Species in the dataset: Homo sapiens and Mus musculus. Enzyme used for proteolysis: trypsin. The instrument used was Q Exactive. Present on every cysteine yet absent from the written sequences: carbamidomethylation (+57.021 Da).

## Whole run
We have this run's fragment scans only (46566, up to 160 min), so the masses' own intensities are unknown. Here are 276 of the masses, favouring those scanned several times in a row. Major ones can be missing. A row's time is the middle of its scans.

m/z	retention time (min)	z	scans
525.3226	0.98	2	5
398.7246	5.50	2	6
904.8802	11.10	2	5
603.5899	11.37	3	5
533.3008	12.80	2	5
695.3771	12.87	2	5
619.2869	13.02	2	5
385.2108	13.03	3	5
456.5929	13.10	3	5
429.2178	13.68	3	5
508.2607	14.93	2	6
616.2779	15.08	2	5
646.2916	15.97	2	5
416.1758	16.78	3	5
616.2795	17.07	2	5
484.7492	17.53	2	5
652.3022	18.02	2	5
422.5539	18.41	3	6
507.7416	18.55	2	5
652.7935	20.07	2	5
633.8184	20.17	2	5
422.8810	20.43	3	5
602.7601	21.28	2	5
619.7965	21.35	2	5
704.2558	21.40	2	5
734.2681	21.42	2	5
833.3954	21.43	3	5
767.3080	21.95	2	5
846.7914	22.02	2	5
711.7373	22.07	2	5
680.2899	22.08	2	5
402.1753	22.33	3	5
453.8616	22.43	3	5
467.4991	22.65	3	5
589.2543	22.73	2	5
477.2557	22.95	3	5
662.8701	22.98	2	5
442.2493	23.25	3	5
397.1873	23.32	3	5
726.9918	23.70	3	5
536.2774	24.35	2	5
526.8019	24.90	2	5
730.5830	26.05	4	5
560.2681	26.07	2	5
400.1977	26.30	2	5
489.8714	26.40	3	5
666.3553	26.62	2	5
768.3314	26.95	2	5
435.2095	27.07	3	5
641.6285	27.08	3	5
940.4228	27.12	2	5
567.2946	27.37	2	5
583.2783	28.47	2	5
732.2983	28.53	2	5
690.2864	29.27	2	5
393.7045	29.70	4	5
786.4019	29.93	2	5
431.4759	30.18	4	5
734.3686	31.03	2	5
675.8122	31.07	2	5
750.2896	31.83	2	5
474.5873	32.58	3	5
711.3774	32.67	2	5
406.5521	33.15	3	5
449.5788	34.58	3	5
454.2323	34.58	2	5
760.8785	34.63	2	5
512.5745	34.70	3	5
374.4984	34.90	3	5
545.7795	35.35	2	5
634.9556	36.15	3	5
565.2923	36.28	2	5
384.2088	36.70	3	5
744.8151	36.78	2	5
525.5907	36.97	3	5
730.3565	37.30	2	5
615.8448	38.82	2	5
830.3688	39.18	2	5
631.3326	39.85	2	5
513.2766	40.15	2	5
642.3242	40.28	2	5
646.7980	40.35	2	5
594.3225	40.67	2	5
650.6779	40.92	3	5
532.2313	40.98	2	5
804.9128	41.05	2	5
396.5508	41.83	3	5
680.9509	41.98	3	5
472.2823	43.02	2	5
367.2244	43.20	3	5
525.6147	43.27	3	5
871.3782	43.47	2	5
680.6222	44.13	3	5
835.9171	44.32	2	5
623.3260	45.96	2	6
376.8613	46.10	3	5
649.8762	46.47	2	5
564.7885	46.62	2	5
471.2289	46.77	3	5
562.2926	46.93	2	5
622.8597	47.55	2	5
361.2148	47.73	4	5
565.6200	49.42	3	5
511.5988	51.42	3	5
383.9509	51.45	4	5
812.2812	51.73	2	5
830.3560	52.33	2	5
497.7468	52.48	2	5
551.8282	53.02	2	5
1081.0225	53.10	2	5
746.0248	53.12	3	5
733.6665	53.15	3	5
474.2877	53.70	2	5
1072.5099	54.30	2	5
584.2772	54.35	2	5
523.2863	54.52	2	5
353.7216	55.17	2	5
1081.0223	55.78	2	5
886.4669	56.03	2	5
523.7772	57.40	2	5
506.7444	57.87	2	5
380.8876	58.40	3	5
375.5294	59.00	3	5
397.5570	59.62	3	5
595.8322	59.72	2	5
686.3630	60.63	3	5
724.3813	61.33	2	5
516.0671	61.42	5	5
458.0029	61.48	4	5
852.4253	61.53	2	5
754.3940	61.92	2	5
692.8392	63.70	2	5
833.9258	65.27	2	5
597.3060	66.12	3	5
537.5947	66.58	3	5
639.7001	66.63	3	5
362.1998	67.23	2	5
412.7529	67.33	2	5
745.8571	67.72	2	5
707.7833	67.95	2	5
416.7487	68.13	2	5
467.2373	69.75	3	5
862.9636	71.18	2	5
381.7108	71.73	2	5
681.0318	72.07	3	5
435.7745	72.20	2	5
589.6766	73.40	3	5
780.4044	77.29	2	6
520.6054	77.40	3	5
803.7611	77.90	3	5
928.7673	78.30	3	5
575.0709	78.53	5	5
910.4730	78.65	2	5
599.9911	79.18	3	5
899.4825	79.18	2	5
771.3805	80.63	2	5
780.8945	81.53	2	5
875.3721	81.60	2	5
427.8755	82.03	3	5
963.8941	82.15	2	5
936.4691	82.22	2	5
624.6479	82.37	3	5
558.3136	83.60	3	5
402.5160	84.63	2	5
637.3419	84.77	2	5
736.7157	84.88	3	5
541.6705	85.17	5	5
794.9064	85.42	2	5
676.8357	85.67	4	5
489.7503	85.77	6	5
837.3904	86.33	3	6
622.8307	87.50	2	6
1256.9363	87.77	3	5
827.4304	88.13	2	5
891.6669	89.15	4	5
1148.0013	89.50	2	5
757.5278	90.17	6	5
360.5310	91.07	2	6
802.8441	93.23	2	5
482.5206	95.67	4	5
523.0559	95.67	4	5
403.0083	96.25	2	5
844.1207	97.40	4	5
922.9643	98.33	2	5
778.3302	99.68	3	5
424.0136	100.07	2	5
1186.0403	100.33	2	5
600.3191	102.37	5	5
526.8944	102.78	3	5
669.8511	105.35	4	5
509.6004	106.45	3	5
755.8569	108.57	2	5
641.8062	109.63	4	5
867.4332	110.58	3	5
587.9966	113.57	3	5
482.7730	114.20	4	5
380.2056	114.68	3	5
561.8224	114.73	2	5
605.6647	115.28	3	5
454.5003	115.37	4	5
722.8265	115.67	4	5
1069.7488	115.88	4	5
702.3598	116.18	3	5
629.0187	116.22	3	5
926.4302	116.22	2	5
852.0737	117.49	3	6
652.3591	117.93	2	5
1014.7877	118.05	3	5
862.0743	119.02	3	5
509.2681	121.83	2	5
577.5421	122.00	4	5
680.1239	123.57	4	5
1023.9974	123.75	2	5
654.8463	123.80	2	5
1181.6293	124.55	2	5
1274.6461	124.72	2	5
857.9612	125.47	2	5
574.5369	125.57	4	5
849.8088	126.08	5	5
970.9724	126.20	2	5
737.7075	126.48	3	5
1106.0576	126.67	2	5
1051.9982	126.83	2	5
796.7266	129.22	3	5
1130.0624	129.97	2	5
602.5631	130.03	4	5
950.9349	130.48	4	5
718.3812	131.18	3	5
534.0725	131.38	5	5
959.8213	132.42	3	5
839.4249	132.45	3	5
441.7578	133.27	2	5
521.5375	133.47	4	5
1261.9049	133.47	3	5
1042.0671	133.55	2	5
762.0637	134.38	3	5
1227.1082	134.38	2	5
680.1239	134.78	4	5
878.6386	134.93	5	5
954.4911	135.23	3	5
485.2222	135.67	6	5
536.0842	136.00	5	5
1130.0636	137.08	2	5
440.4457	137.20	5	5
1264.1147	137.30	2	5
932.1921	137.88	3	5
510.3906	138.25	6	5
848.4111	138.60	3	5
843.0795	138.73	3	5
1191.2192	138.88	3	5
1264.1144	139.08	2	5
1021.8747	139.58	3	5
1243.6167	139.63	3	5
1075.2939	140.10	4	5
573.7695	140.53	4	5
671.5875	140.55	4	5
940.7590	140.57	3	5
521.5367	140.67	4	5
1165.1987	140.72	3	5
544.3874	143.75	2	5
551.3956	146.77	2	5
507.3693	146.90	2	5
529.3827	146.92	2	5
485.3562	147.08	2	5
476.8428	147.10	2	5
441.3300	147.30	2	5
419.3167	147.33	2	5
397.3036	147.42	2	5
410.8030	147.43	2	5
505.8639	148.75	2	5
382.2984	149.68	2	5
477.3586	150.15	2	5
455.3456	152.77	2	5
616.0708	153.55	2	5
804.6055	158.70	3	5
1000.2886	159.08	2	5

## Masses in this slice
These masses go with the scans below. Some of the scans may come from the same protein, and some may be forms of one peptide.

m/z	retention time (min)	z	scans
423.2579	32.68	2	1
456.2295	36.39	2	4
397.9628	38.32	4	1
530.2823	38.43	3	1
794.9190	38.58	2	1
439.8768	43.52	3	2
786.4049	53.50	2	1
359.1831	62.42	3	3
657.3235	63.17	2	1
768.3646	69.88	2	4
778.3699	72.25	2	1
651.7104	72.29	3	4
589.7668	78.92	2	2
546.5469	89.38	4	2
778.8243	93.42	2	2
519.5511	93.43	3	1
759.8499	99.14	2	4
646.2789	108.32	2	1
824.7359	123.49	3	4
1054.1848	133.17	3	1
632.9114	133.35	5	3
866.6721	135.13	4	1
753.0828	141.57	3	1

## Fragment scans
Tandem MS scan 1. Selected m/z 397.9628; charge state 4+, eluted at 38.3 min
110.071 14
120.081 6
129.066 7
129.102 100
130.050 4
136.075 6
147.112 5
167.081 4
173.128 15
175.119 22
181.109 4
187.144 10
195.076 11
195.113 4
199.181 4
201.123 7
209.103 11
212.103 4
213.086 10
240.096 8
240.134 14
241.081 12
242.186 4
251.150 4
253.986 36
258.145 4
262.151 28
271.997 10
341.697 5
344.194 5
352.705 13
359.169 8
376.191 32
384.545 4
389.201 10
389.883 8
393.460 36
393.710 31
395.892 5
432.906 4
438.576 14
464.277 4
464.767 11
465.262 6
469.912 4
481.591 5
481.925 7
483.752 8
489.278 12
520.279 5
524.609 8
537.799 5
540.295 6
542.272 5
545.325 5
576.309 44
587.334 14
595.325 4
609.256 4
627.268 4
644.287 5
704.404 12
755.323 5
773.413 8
Fragment matches:
y1: 175.119
y2: 262.151
y3: 376.191
y4: 489.278
y5: 576.309
y6: 704.404
y6^2+: 352.705
y9^2+: 537.799
b5: 644.287
y3-17: 359.169
y6-17^2+: 344.194
y8-17^2+: 464.767
b2-18: 240.096
b2-17: 241.081
b6-17: 755.323
b9-17^2+: 542.272
parent-18^4+: 393.460
parent-17^4+: 393.710
int. SL-28: 173.128
int. SL: 201.123
int. EK-18: 240.134
int. IK: 242.186
int. EK: 258.145
Candidates, best first: {"QEEKEQIKSLNSR": 0.99}
Source protein: Keratin, type II cuticular Hb6 (KRT86, O43790, Homo sapiens) (or a close relative), a common contaminant

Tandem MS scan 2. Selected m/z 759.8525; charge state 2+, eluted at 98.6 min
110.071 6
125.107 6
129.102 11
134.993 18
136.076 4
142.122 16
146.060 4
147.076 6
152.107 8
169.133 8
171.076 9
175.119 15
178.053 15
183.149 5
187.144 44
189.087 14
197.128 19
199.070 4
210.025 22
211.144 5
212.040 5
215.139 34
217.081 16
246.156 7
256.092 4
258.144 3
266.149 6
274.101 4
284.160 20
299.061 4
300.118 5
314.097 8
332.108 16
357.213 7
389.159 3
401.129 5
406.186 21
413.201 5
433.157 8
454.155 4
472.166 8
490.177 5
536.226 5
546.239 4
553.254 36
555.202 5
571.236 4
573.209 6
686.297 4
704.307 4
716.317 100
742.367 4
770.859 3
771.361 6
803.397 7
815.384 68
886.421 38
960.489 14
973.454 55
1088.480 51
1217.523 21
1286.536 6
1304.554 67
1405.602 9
Fragment matches:
y1: 175.119
y2: 246.156
y3: 406.186
y4: 553.254
y5: 716.317
y6: 815.384
y7: 886.421
y8: 973.454
y9: 1088.480
y10: 1217.523
y11: 1304.554
y12: 1405.602
b2: 215.139
b5: 546.239
b7: 704.307
y3-17: 389.159
y4-17: 536.226
y11-18: 1286.536
b2-18: 197.128
b3-18: 284.160
b4-18: 413.201
b7-18: 686.297
a2: 187.144
int. TS-18: 171.076
int. TS: 189.087
int. SE-18: 199.070
int. SE: 217.081
int. DSA-18: 256.092
int. SAV: 258.144
int. DSA: 274.101
int. SED-18: 314.097
int. SED: 332.108
int. TSED: 433.157
immonium Y: 136.076
Candidates, best first: {"LTSEDSAVYFCAR": 0.99}
Source protein: Igh protein (Igh, Q99LC4, Mus musculus) (or a close relative)

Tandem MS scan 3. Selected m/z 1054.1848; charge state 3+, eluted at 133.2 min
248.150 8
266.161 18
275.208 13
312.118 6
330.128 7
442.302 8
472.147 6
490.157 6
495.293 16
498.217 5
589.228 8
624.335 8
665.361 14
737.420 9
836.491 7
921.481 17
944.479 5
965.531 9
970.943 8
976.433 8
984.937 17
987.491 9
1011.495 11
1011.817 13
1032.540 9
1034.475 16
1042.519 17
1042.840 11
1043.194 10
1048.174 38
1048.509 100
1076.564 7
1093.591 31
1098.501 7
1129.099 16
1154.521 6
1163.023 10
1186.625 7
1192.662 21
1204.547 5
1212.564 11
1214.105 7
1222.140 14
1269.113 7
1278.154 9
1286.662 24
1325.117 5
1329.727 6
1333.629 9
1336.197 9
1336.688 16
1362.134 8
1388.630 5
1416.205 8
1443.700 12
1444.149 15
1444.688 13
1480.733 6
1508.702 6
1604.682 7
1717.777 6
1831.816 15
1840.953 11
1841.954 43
Fragment matches:
y2: 275.208
y4: 495.293
y4^2+: 248.150
y5: 624.335
y6: 737.420
y7: 836.491
y8: 965.531
y9: 1093.591
y10: 1192.662
y11: 1329.727
y11^2+: 665.361
y20^2+: 1129.099
y21^2+: 1186.625
y22^2+: 1222.140
y23^2+: 1286.662
y24^2+: 1336.197
y25^2+: 1416.205
y25^3+: 944.479
y26^2+: 1480.733
y26^3+: 987.491
b3: 330.128
b4: 490.157
b5: 589.228
b13: 1388.630
b15: 1604.682
b16: 1717.777
b17: 1831.816
b18^2+: 984.937
b19^2+: 1034.475
b20^2+: 1098.501
b21^2+: 1163.023
b22^2+: 1212.564
b23^2+: 1269.113
b24^2+: 1333.629
b25^2+: 1362.134
y9-17: 1076.564
y23-17^2+: 1278.154
b3-18: 312.118
b4-18: 472.147
b18-17^2+: 976.433
b21-17^2+: 1154.521
b24-17^2+: 1325.117
parent-18^3+: 1048.174
parent-17^3+: 1048.509
y24^2+ iso1: 1336.688
Candidates, best first: {"EAECVEADSGRLASELNHVQEVLEGYKK": 0.90}
Source protein: Keratin, type II cuticular Hb6 (KRT86, O43790, Homo sapiens) (or a close relative), a common contaminant

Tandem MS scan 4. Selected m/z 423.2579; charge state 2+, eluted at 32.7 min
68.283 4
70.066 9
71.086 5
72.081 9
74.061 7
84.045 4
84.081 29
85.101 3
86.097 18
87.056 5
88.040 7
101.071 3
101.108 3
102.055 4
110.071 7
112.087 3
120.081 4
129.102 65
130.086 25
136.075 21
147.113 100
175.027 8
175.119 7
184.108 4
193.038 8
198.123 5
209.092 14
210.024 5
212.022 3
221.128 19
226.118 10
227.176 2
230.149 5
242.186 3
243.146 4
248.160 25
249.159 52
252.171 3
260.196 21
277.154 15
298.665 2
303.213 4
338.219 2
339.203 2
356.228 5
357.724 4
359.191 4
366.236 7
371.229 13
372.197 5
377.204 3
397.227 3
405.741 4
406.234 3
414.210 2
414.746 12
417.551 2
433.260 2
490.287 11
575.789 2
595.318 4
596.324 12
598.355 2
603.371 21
Fragment matches:
y1: 147.113
y2: 248.160
y3: 377.204
y4: 490.287
y5: 603.371
y6^2+: 366.236
b2: 243.146
b3: 356.228
b5: 598.355
y1-18: 129.102
y1-17: 130.086
y2-18: 230.149
y3-18: 359.191
y6-17^2+: 357.724
b2-17: 226.118
b3-18: 338.219
b3-17: 339.203
a1: 87.056
parent-17^2+: 414.746
immonium T: 74.061
immonium E-18: 84.045
immonium K-17: 84.081
immonium L/I: 86.097
immonium K: 101.108
immonium E: 102.055
Candidates, best first: {"NKLLETK": 0.99}
Source protein: Keratin, type II cuticular Hb6 (KRT86, O43790, Homo sapiens) (or a close relative), a common contaminant

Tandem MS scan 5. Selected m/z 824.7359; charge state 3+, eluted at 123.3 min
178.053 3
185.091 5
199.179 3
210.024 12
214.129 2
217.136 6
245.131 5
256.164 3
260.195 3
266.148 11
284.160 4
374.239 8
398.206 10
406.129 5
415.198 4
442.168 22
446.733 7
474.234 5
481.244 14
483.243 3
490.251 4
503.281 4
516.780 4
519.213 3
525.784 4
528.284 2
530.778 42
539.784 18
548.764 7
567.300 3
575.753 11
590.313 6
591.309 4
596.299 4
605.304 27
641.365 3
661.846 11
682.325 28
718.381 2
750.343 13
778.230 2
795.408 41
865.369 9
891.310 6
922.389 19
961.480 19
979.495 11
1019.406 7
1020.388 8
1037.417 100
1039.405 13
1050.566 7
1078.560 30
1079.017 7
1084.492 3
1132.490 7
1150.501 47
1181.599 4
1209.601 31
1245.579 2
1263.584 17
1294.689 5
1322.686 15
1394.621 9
Fragment matches:
y2: 260.195
y3: 374.239
y4: 503.281
y5: 590.313
y6: 750.343
y7: 865.369
y8: 922.389
b2: 214.129
b6: 567.300
b7: 682.325
b8: 795.408
b8^2+: 398.206
b9^2+: 446.733
b10: 979.495
b10^2+: 490.251
b11: 1078.560
b11^2+: 539.784
b12: 1209.601
b12^2+: 605.304
b13: 1322.686
b13^2+: 661.846
b14^2+: 718.381
y9-17: 1019.406
y10-17: 1132.490
y11-17: 1245.579
b10-18: 961.480
b10-18^2+: 481.244
b11-18^2+: 530.778
b12-18^2+: 596.299
a11: 1050.566
a12: 1181.599
a13: 1294.689
int. PS: 185.091
int. ML-28: 217.136
int. ML: 245.131
int. PSV-18: 266.148
int. PSV: 284.160
int. PSVM: 415.198
int. PSVML: 528.284
int. PSVMLL: 641.365
Candidates, best first: {"GRPNAADLPSVMLLNGDCSENLK selected as M+1": 0.90}
Source protein: Clustered mitochondria protein homolog (Cluh, A0A0R4J140, Mus musculus)

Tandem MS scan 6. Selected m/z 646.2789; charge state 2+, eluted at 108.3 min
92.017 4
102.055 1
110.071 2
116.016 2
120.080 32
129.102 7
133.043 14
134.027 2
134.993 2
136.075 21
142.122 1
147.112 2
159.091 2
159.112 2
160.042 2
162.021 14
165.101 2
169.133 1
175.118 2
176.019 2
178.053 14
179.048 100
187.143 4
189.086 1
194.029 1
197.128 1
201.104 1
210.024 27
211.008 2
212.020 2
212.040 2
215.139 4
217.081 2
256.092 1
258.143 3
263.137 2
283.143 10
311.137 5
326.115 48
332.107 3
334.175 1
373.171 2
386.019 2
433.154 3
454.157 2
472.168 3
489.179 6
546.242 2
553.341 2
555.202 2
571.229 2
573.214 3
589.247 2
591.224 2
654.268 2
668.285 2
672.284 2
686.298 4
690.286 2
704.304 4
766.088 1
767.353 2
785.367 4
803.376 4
Compared with scan 2, this peptide measures about 227.15 Da lighter. Recurring here: scan 2's b2, b5 and b7. Shifted by that mass: that scan's y4 to 326.115 (y2 here), y5 to 489.179 (y3 here).
Fragment matches:
y1: 179.048
y2: 326.115
y3: 489.179
b2: 215.139
b5: 546.242
b7: 704.304
b8: 803.376
b2-18: 197.128
b7-18: 686.298
b8-18: 785.367
a2: 187.143
int. TS: 189.086
int. SE: 217.081
int. SAV: 258.143
int. VY: 263.137
int. YF-28: 283.143
int. YF: 311.137
int. SED: 332.107
int. AVY: 334.175
int. DSAV: 373.171
int. TSED: 433.154
immonium E: 102.055
immonium F: 120.080
immonium C(cam): 133.043
immonium Y: 136.075
Candidates, best first: {"LTSEDSAVYFC": 0.99}
Source protein: Igh protein (Igh, Q99LC4, Mus musculus) (or a close relative)

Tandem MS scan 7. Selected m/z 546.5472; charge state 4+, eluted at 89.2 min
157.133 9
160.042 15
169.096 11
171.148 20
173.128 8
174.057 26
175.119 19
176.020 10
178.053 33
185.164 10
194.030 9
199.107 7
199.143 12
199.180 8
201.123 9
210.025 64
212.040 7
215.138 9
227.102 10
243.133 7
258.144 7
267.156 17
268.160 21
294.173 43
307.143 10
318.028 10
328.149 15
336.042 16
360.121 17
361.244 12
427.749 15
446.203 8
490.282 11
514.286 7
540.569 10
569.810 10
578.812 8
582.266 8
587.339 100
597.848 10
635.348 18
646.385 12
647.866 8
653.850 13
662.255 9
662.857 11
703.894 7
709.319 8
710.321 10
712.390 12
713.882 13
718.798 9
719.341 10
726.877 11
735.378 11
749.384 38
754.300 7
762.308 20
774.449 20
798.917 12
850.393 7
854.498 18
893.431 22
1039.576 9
Fragment matches: nothing assigned
Candidates, best first: unknown

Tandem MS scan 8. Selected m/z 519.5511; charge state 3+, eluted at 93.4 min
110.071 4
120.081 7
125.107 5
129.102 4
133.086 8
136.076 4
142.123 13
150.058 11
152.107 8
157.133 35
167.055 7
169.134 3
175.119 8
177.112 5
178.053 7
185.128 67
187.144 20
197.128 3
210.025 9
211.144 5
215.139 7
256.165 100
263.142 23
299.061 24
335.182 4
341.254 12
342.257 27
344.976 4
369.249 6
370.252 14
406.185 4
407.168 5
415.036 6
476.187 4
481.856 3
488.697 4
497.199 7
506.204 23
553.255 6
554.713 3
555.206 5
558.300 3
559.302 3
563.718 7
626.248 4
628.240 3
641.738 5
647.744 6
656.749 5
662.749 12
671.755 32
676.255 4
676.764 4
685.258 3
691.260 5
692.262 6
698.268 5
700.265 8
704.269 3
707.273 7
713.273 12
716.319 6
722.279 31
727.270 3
Relative to scan 2, this peptide measures about 37.94 Da heavier. The peaks in common include scan 2's b2, y1, y3, y4 and y5.
Fragment matches:
y1: 175.119
y3: 406.185
y4: 553.255
y5: 716.319
y9^2+: 563.718
y10^2+: 628.240
y11^2+: 671.755
y12^2+: 722.279
y12^3+: 481.856
b2: 215.139
y9-18^2+: 554.713
y9-17^2+: 555.206
y11-18^2+: 662.749
y12-18^2+: 713.273
b2-18: 197.128
a2: 187.144
immonium F: 120.081
immonium Y: 136.076
Candidates, best first: {"LTSEDSAVYFCAR and a calcium ion in place of two protons (+37.947 Da), position not fixed by the fragments": 0.90}
Source protein: Igh protein (Igh, Q99LC4, Mus musculus) (or a close relative)

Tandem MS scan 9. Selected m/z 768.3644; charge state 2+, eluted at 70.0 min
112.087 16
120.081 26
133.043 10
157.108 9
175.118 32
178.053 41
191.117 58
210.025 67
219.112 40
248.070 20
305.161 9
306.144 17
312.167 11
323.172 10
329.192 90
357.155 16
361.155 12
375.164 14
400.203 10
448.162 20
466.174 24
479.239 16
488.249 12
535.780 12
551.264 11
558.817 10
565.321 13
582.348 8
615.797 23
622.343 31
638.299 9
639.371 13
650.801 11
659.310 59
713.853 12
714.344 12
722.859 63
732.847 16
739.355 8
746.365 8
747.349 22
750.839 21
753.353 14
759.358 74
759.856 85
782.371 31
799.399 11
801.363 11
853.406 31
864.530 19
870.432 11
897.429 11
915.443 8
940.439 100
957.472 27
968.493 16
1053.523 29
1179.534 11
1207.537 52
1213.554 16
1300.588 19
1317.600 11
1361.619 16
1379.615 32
Fragment matches:
y1: 175.118
y3: 329.192
y5: 582.348
y6: 639.371
y7: 799.399
y7^2+: 400.203
y8: 870.432
y9: 957.472
y9^2+: 479.239
y10^2+: 535.780
y11^2+: 615.797
y12: 1317.600
y12^2+: 659.310
y13^2+: 732.847
b2: 219.112
b3: 306.144
b4: 466.174
b11: 1207.537
b13: 1361.619
y1-18: 157.108
y3-17: 312.167
y5-17: 565.321
y6-17: 622.343
y7-17: 782.371
y8-17: 853.406
y9-17: 940.439
y10-17: 1053.523
y11-17: 1213.554
y12-17: 1300.588
y12-17^2+: 650.801
b4-18: 448.162
a2: 191.117
a11: 1179.534
parent-18^2+: 759.358
parent-17^2+: 759.856
int. SC: 248.070
int. SCI: 361.155
immonium R-17: 112.087
immonium F: 120.081
immonium C(cam): 133.043
Candidates, best first: {"AFSCISACGPRPGR": 0.99}
Source protein: Keratin, type II cuticular Hb6 (KRT86, O43790, Homo sapiens) (or a close relative), a common contaminant

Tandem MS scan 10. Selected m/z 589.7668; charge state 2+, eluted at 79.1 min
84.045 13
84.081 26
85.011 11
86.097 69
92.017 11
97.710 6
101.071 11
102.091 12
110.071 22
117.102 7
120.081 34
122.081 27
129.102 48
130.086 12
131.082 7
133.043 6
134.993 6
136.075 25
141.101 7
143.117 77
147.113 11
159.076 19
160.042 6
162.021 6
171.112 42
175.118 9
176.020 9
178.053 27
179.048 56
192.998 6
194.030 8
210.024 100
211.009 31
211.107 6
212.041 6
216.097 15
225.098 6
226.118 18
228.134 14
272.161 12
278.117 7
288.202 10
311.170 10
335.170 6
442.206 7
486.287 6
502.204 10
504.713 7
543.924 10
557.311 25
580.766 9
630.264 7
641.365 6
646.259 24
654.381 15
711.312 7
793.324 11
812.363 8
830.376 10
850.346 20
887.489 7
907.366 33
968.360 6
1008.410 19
Fragment matches:
y1: 179.048
y2: 278.117
y4: 502.204
y6: 646.259
y7: 793.324
y8: 850.346
y9: 907.366
y10: 1008.410
y10^2+: 504.713
b2: 171.112
b3: 272.161
b4-18: 311.170
b10-18^2+: 442.206
a2: 143.117
parent-18^2+: 580.766
int. TG-28: 131.082
int. TG: 159.076
int. TGG: 216.097
int. SH: 225.098
immonium L/I: 86.097
immonium H: 110.071
immonium F: 120.081
immonium C(cam): 133.043
Candidates, best first: {"GLTGGFGSHSVC": 0.99}
Source protein: Keratin, type II cuticular Hb6 (KRT86, O43790, Homo sapiens) (or a close relative), a common contaminant

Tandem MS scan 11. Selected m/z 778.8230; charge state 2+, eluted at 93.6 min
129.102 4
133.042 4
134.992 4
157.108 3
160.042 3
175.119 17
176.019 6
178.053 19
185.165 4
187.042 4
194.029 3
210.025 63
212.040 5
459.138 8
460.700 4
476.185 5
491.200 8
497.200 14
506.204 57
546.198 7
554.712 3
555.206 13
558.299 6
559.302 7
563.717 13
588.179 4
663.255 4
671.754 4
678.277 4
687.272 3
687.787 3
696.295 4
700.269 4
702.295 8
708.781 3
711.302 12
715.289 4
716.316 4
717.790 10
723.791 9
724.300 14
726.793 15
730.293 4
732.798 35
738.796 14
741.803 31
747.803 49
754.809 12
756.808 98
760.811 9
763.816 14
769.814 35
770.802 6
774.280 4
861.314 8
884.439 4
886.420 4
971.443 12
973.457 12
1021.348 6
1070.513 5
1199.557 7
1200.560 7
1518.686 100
Fragment matches:
y1: 175.119
y5: 716.316
y7: 886.420
y8: 973.457
y11^2+: 671.754
y1-18: 157.108
parent-18^2+: 769.814
immonium C(cam): 133.042
Candidates, best first: {"LTSEDSAVYFCAR with a calcium ion in place of two protons (+37.947 Da) (unlocalised)": 0.35, "something else": 0.65}
Source protein: Igh protein (Igh, Q99LC4, Mus musculus) (or a close relative), if the peptide is right

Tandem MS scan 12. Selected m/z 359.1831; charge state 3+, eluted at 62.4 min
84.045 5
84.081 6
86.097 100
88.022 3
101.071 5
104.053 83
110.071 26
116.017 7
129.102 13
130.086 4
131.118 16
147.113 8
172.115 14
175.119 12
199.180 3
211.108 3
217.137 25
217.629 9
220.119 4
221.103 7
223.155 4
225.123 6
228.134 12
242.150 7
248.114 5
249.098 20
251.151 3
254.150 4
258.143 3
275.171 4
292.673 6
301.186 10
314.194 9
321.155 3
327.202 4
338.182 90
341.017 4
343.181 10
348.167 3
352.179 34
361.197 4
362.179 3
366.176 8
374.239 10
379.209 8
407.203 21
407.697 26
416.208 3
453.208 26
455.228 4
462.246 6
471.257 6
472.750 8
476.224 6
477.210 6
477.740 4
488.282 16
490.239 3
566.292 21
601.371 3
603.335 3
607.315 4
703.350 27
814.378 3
Fragment matches:
y1: 175.119
y2: 338.182
y3: 453.208
y4: 566.292
y5: 703.350
y5^2+: 352.179
y6^2+: 416.208
y7^2+: 472.750
y2-17: 321.155
y6-17: 814.378
y6-18^2+: 407.203
y6-17^2+: 407.697
a2: 217.137
int. HI-28: 223.155
int. LQ: 242.150
int. HI: 251.151
int. HID: 366.176
int. LQH: 379.209
immonium Q-17: 84.045
immonium L/I: 86.097
immonium Q: 101.071
immonium M: 104.053
immonium H: 110.071
Candidates, best first: {"MLQHIDYR": 0.99}
Source protein: Small nuclear ribonucleoprotein-associated proteins B and B' (SNRPB, P14678, Homo sapiens) (or a close relative)

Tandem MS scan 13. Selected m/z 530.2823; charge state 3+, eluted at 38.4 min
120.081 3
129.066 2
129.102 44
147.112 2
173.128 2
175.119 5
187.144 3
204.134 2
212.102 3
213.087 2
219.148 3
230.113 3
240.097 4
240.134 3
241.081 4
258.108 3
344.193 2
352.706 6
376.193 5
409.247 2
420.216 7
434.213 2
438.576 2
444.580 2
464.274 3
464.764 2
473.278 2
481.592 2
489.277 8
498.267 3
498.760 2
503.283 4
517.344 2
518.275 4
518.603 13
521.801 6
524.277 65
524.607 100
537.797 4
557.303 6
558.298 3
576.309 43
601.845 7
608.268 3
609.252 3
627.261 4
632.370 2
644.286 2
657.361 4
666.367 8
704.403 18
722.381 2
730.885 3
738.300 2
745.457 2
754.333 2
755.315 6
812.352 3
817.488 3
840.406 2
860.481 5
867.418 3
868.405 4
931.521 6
Same neutral mass as scan 1, in a different charge state and at about the same time. Shared peaks include scan 1's b5, y1, y3, y4, y5, y6, y6^2+ and y9^2+.
Fragment matches:
y1: 175.119
y3: 376.193
y4: 489.277
y5: 576.309
y6: 704.403
y6^2+: 352.706
y7: 817.488
y7^2+: 409.247
y8^2+: 473.278
y9^2+: 537.797
y10^2+: 601.845
y11^2+: 666.367
y11^3+: 444.580
y12^2+: 730.885
b2: 258.108
b5: 644.286
y5-18: 558.298
y6-17^2+: 344.193
y8-18^2+: 464.274
y8-17^2+: 464.764
y11-18^2+: 657.361
y12-17^2+: 722.381
b2-18: 240.097
b2-17: 241.081
b5-17: 627.261
b6-18: 754.333
b6-17: 755.315
b7-18: 867.418
b7-17: 868.405
b7-18^2+: 434.213
a2: 230.113
parent-18^3+: 524.277
parent-17^3+: 524.607
Candidates, best first: {"QEEKEQIKSLNSR": 0.99}
Source protein: Keratin, type II cuticular Hb6 (KRT86, O43790, Homo sapiens) (or a close relative), a common contaminant
Probably mixed in: KADIDLTKR [z=2] - y4 517.344, y5 632.370, y6 745.457, y7 860.481, y8 931.521

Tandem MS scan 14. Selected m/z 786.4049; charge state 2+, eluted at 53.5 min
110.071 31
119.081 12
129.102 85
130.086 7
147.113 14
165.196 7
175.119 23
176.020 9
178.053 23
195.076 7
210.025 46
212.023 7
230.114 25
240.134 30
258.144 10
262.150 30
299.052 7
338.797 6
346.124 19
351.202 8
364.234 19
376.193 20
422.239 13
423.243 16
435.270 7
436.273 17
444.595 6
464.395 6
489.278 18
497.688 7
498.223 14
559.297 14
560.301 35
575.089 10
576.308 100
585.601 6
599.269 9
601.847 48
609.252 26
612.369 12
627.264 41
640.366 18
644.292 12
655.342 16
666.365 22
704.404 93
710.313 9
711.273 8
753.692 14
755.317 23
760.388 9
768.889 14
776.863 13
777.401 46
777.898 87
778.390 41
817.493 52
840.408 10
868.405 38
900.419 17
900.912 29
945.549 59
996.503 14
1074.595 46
Relative to scan 1, this peptide measures about 17.03 Da lighter. Recurring here: scan 1's y1, y2, y3, y4, y5 and y6. Moved by the same mass: that scan's b5 to 627.264.
Fragment matches:
y1: 175.119
y2: 262.150
y3: 376.193
y4: 489.278
y5: 576.308
y6: 704.404
y7: 817.493
y8: 945.549
y9: 1074.595
y10^2+: 601.847
y11^2+: 666.365
b4: 498.223
b5: 627.264
b6: 755.317
b7: 868.405
b8: 996.503
b5-18: 609.252
a5: 599.269
a7: 840.408
parent-18^2+: 777.401
parent-17^2+: 777.898
int. EK-18: 240.134
int. EK: 258.144
Candidates, best first: {"(pyro)-QEEKEQIKSLNSR": 0.99}
Source protein: Keratin, type II cuticular Hb6 (KRT86, O43790, Homo sapiens) (or a close relative), a common contaminant

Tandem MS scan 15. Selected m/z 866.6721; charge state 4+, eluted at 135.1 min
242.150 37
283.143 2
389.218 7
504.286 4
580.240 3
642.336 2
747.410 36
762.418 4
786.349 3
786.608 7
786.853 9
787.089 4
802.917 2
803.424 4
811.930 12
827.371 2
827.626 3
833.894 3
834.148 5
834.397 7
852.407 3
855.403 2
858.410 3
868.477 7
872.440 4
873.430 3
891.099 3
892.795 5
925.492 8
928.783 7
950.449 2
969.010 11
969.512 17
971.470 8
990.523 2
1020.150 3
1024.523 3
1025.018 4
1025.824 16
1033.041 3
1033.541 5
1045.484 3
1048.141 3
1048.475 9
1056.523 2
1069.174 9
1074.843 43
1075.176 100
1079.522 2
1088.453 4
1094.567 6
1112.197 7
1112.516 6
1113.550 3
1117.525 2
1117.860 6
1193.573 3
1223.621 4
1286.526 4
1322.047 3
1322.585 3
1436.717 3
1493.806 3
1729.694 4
Fragment matches:
y8^2+: 504.286
y10^2+: 642.336
y12: 1493.806
y12^2+: 747.410
y13^2+: 811.930
y14^2+: 868.477
y15^2+: 925.492
y16^2+: 969.010
y17^2+: 1033.041
y22^3+: 928.783
y23^3+: 971.470
y24^3+: 1025.824
y25^3+: 1074.843
y26^3+: 1117.525
b2: 242.150
b3: 389.218
b8: 1079.522
y8-17: 990.523
y13-18^2+: 802.917
y13-17^2+: 803.424
y17-17^2+: 1024.523
y16^2+ iso1: 969.512
y17-17^2+ iso1: 1025.018
y17^2+ iso1: 1033.541
y25^3+ iso1: 1075.176
y26^3+ iso1: 1117.860
Candidates, best first: {"LQFYQNRECCQSNLEPLFEGYIETLRR": 0.99}
Source protein: Keratin, type II cuticular Hb6 (KRT86, O43790, Homo sapiens) (or a close relative), a common contaminant

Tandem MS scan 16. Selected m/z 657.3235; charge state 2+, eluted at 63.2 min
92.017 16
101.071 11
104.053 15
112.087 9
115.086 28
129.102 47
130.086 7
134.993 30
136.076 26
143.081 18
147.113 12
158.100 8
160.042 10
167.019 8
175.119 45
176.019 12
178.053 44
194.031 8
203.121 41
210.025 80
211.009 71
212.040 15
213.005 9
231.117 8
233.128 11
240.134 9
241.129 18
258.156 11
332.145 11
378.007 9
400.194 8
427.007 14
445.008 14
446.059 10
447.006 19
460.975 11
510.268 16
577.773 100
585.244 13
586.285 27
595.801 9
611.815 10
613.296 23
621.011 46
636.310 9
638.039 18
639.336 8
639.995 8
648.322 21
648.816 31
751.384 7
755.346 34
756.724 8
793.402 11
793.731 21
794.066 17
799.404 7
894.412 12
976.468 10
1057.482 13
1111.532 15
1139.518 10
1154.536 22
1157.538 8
Fragment matches:
y1: 175.119
y4: 585.244
y6: 755.346
y9^2+: 586.285
b2: 143.081
b3: 240.134
b9: 976.468
b10: 1139.518
y7-17: 894.412
y8-17: 1057.482
y9-17: 1154.536
y9-17^2+: 577.773
y10-17^2+: 613.296
b8-17: 799.404
a2: 115.086
a10: 1111.532
parent-18^2+: 648.322
parent-17^2+: 648.816
immonium R-17: 112.087
immonium Y: 136.076
Candidates, best first: {"AAPYRGISCYR": 0.99}
Source protein: Keratin, type II cuticular Hb6 (KRT86, O43790, Homo sapiens) (or a close relative), a common contaminant

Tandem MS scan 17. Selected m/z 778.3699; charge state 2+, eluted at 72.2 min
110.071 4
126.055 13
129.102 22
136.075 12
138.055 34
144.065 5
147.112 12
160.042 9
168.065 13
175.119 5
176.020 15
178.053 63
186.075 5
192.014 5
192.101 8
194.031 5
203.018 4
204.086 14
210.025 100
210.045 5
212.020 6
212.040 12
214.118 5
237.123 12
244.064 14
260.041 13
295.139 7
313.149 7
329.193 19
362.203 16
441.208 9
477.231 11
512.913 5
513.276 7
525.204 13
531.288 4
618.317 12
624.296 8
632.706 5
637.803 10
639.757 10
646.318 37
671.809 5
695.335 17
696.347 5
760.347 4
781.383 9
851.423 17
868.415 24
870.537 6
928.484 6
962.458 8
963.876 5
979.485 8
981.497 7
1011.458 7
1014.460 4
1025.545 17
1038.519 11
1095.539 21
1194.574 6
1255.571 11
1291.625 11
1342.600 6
Fragment matches:
y1: 147.112
y4: 362.203
y5: 477.231
y6: 624.296
y7: 695.335
y9: 851.423
y10: 979.485
y12: 1194.574
y13: 1291.625
y13^2+: 646.318
y1-18: 129.102
y10-17: 962.458
y13-17^2+: 637.803
a2: 237.123
int. PSQ-18: 295.139
int. PSQ: 313.149
int. PSQQ: 441.208
immonium Y: 136.075
Candidates, best first: {"YTPSQQGVAFN(deam)SGAK": 0.99}
Source protein: SNW domain-containing protein 1 (SNW1, Q13573, Homo sapiens)
Probably mixed in: GGVSCGGLSYSTTPGR [z=2] - y1 175.119, b3 214.118, y3 329.193, y5 531.288, y6 618.317, y7 781.383, y8 868.415, y9 981.497, y10 1038.519, y11 1095.539, y12 1255.571, y13 1342.600

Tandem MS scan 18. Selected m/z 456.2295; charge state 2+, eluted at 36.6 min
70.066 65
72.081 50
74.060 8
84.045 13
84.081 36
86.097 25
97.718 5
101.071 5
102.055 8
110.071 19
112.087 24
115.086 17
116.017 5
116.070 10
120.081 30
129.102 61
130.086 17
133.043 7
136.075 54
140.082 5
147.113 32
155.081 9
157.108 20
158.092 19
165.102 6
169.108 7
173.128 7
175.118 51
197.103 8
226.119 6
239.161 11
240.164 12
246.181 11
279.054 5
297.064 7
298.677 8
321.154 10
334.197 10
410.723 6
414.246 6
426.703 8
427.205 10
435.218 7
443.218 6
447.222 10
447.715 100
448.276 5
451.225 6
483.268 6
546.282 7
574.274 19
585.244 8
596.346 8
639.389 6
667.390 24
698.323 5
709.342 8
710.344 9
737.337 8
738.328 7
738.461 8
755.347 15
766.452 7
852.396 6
Relative to scan 16, the neutral mass is about 402.19 Da lighter. The peaks in common include scan 16's y1, y4 and y6. Shifted by that mass: scan 16's b9 to 574.274 (b5 here), b10 to 737.337 (b6 here).
Fragment matches:
y1: 175.118
y4: 585.244
y5: 698.323
y6: 755.347
b4: 414.246
b5: 574.274
b6: 737.337
y1-18: 157.108
y1-17: 158.092
y2-17: 321.154
y6-17: 738.328
b2-17: 197.103
a5: 546.282
a6: 709.342
parent-18^2+: 447.222
parent-17^2+: 447.715
immonium L/I: 86.097
immonium R-17: 112.087
immonium C(cam): 133.043
immonium Y: 136.075
Candidates, best first: {"RGISCYR": 0.99}
Source protein: Keratin, type II cuticular Hb6 (KRT86, O43790, Homo sapiens) (or a close relative), a common contaminant

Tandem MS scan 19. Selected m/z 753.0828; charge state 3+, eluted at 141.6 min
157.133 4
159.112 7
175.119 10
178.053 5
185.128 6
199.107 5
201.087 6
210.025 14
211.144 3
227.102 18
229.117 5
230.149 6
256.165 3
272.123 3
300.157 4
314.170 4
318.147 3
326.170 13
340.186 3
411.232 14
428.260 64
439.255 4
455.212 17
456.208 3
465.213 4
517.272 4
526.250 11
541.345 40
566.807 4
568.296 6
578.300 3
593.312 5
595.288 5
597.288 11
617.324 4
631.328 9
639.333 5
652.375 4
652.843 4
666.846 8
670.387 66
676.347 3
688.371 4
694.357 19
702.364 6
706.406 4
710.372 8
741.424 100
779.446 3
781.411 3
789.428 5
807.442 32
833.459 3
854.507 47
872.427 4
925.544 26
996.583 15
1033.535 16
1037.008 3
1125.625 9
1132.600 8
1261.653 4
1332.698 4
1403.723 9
Fragment matches:
y1: 175.119
y4: 428.260
y5: 541.345
y6: 670.387
y7: 741.424
y8: 854.507
y9: 925.544
y10: 996.583
y11: 1125.625
b2: 230.149
b5: 595.288
b6: 694.357
b7: 807.442
b9: 1033.535
b9^2+: 517.272
b10: 1132.600
b10^2+: 566.807
b11: 1261.653
b11^2+: 631.328
b12^2+: 666.846
b13: 1403.723
b13^2+: 702.364
y4-17: 411.232
y6-18: 652.375
b6-18: 676.347
b7-18: 789.428
a7: 779.446
int. AL-28: 157.133
int. AL: 185.128
int. PE-28: 199.107
int. EA: 201.087
int. LP: 211.144
int. PE: 227.102
int. EV: 229.117
int. AAL: 256.165
int. EAA: 272.123
int. VEA: 300.157
int. LAE: 314.170
int. SMV: 318.147
int. PEV: 326.170
int. LPE: 340.186
int. VLPE: 439.255
int. PEVE: 455.212
int. FSMV: 465.213
int. PEVEA: 526.250
int. PEVEAA: 597.288
Candidates, best first: {"TKFSMVLPEVEAALAEIPGVR": 0.99}
Source protein: Isochorismatase domain-containing protein 1 (ISOC1, Q96CN7, Homo sapiens)

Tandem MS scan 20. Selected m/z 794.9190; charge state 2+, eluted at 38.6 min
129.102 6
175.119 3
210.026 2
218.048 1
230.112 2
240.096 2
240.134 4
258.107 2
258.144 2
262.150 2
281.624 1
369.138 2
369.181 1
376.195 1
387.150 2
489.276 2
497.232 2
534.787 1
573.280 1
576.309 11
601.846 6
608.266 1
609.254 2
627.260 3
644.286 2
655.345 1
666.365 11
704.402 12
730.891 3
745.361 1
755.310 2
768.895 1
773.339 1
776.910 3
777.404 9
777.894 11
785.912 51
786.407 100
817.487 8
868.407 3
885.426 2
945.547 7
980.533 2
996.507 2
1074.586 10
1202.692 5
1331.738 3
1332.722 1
Same neutral mass as scan 1, in a different charge state and at about the same time. Recurring here: scan 1's b5, y1, y2, y3, y4, y5 and y6.
Fragment matches:
y1: 175.119
y2: 262.150
y3: 376.195
y4: 489.276
y5: 576.309
y6: 704.402
y7: 817.487
y8: 945.547
y9: 1074.586
y10: 1202.692
y10^2+: 601.846
y11: 1331.738
y11^2+: 666.365
y12^2+: 730.891
b2: 258.107
b3: 387.150
b5: 644.286
b7: 885.426
b2-18: 240.096
b3-18: 369.138
b4-18: 497.232
b5-17: 627.260
b6-17: 755.310
b7-17: 868.407
b8-17: 996.507
b11-18^2+: 655.345
a2: 230.112
parent-18^2+: 785.912
parent-17^2+: 786.407
int. EK-18: 240.134
int. EK: 258.144
Candidates, best first: {"QEEKEQIKSLNSR": 0.99}
Source protein: Keratin, type II cuticular Hb6 (KRT86, O43790, Homo sapiens) (or a close relative), a common contaminant

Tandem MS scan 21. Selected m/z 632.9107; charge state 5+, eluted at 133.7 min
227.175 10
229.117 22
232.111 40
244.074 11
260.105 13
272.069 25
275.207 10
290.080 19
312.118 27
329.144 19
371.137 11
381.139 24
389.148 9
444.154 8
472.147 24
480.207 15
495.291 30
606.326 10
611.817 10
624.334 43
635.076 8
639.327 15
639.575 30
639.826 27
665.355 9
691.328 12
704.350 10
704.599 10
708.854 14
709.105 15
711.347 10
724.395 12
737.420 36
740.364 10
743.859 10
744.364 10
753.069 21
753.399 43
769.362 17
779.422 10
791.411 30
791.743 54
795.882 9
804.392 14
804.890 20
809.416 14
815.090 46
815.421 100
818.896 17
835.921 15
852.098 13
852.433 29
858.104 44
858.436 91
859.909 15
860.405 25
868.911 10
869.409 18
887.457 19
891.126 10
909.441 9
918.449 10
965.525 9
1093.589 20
Same neutral mass as scan 3, in a different charge state. Recurring here: scan 3's y2, y4, y5, y6, y8, y9 and y11^2+.
Fragment matches:
y2: 275.207
y4: 495.291
y5: 624.334
y6: 737.420
y8: 965.525
y9: 1093.589
y11^2+: 665.355
y20^3+: 753.069
y21^3+: 791.411
y22^3+: 815.090
y23^3+: 858.104
y24^3+: 891.126
y5-18: 606.326
b3-18: 312.118
b4-18: 472.147
int. ECV-18: 371.137
int. ECV: 389.148
y20^3+ iso1: 753.399
y21^3+ iso1: 791.743
y22^3+ iso1: 815.421
y23^3+ iso1: 858.436
Candidates, best first: {"EAECVEADSGRLASELNHVQEVLEGYKK": 0.90}
Source protein: Keratin, type II cuticular Hb6 (KRT86, O43790, Homo sapiens) (or a close relative), a common contaminant

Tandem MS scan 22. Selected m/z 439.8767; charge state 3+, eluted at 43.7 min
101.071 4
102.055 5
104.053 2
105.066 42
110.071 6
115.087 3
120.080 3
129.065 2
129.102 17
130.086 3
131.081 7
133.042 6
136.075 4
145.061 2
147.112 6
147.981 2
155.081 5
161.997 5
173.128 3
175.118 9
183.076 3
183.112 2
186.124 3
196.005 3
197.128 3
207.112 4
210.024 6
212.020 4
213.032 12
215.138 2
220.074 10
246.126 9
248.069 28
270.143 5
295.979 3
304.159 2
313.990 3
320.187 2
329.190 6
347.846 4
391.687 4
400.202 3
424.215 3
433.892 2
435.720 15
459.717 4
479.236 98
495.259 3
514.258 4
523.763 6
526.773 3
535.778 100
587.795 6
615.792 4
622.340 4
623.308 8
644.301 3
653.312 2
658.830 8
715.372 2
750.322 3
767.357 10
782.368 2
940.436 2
Compared with scan 9, the neutral mass is about 218.11 Da lighter. Shared peaks include that scan's y1, y3, y7^2+, y9^2+, y10^2+ and y11^2+. Moved by the same mass: scan 9's b4 to 248.069 (b2 here).
Fragment matches:
y1: 175.118
y3: 329.190
y6^2+: 320.187
y7^2+: 400.202
y8^2+: 435.720
y9^2+: 479.236
y10^2+: 535.778
y11^2+: 615.792
b2: 248.069
y6-17: 622.340
y7-17: 782.368
y7-17^2+: 391.687
y9-17: 940.436
y10-18^2+: 526.773
a2: 220.074
int. GP: 155.081
immonium C(cam): 133.042
Candidates, best first: {"SCISACGPRPGR": 0.99}
Source protein: Keratin, type II cuticular Hb6 (KRT86, O43790, Homo sapiens) (or a close relative), a common contaminant

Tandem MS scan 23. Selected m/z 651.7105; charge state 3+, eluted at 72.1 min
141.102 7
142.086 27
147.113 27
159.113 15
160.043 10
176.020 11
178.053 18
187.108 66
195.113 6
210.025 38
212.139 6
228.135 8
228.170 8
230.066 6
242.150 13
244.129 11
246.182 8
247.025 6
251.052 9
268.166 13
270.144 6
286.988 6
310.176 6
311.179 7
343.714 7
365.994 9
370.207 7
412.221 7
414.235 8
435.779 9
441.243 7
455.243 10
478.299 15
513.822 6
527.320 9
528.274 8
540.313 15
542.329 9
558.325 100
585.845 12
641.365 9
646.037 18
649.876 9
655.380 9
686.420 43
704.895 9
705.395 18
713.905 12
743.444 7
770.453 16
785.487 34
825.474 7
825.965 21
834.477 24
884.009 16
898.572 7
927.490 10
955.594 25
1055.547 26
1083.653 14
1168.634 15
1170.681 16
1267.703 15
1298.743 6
Fragment matches: nothing assigned
Candidates, best first: unknown

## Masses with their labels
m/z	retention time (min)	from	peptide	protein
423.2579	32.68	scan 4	NKLLETK	KRT86 of Homo sapiens (or a close relative), a contaminant
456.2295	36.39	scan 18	RGISCYR	KRT86 of Homo sapiens (or a close relative), a contaminant
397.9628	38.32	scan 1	QEEKEQIKSLNSR	KRT86 of Homo sapiens (or a close relative), a contaminant
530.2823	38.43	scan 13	QEEKEQIKSLNSR	KRT86 of Homo sapiens (or a close relative), a contaminant
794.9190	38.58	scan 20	QEEKEQIKSLNSR	KRT86 of Homo sapiens (or a close relative), a contaminant
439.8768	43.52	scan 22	SCISACGPRPGR	KRT86 of Homo sapiens (or a close relative), a contaminant
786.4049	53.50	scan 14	(pyro)-QEEKEQIKSLNSR	KRT86 of Homo sapiens (or a close relative), a contaminant
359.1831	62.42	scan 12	MLQHIDYR	SNRPB (or a close relative)
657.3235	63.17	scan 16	AAPYRGISCYR	KRT86 of Homo sapiens (or a close relative), a contaminant
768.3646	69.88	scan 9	AFSCISACGPRPGR	KRT86 of Homo sapiens (or a close relative), a contaminant
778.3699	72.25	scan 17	YTPSQQGVAFN(deam)SGAK	SNW1
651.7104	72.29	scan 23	unassigned	-
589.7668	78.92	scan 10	GLTGGFGSHSVC	KRT86 of Homo sapiens (or a close relative), a contaminant
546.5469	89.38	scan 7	unassigned	-
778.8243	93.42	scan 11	LTSEDSAVYFCAR plus a calcium ion in place of two protons (+37.947 Da), site not determined (only a guess)	Igh (or a close relative), if the peptide is right
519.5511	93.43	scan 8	LTSEDSAVYFCAR and a calcium ion in place of two protons (+37.947 Da), position not fixed by the fragments	Igh (or a close relative)
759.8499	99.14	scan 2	LTSEDSAVYFCAR	Igh (or a close relative)
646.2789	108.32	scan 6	LTSEDSAVYFC	Igh (or a close relative)
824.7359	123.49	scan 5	GRPNAADLPSVMLLNGDCSENLK selected as M+1	Cluh
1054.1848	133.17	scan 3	EAECVEADSGRLASELNHVQEVLEGYKK	KRT86 of Homo sapiens (or a close relative), a contaminant
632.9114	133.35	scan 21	EAECVEADSGRLASELNHVQEVLEGYKK	KRT86 of Homo sapiens (or a close relative), a contaminant
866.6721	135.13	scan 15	LQFYQNRECCQSNLEPLFEGYIETLRR	KRT86 of Homo sapiens (or a close relative), a contaminant
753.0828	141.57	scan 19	TKFSMVLPEVEAALAEIPGVR	ISOC1

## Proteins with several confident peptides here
- Scans 1, 3, 4, 9, 10, 13, 14, 15, 16, 18, 20, 21 and 22: 9 peptides of Keratin, type II cuticular Hb6 (KRT86, O43790, Homo sapiens), a common contaminant. These scans cover residues 11-24, 29-51, 104-116 and 131-192 of its 486 residues. Each could also come from a close relative.
- Scans 2, 6 and 8: 2 peptides of Igh protein (Igh, Q99LC4, Mus musculus). These scans cover residues 105-117 of its 463 residues. Each could also come from a close relative. Scan 11 may belong here too.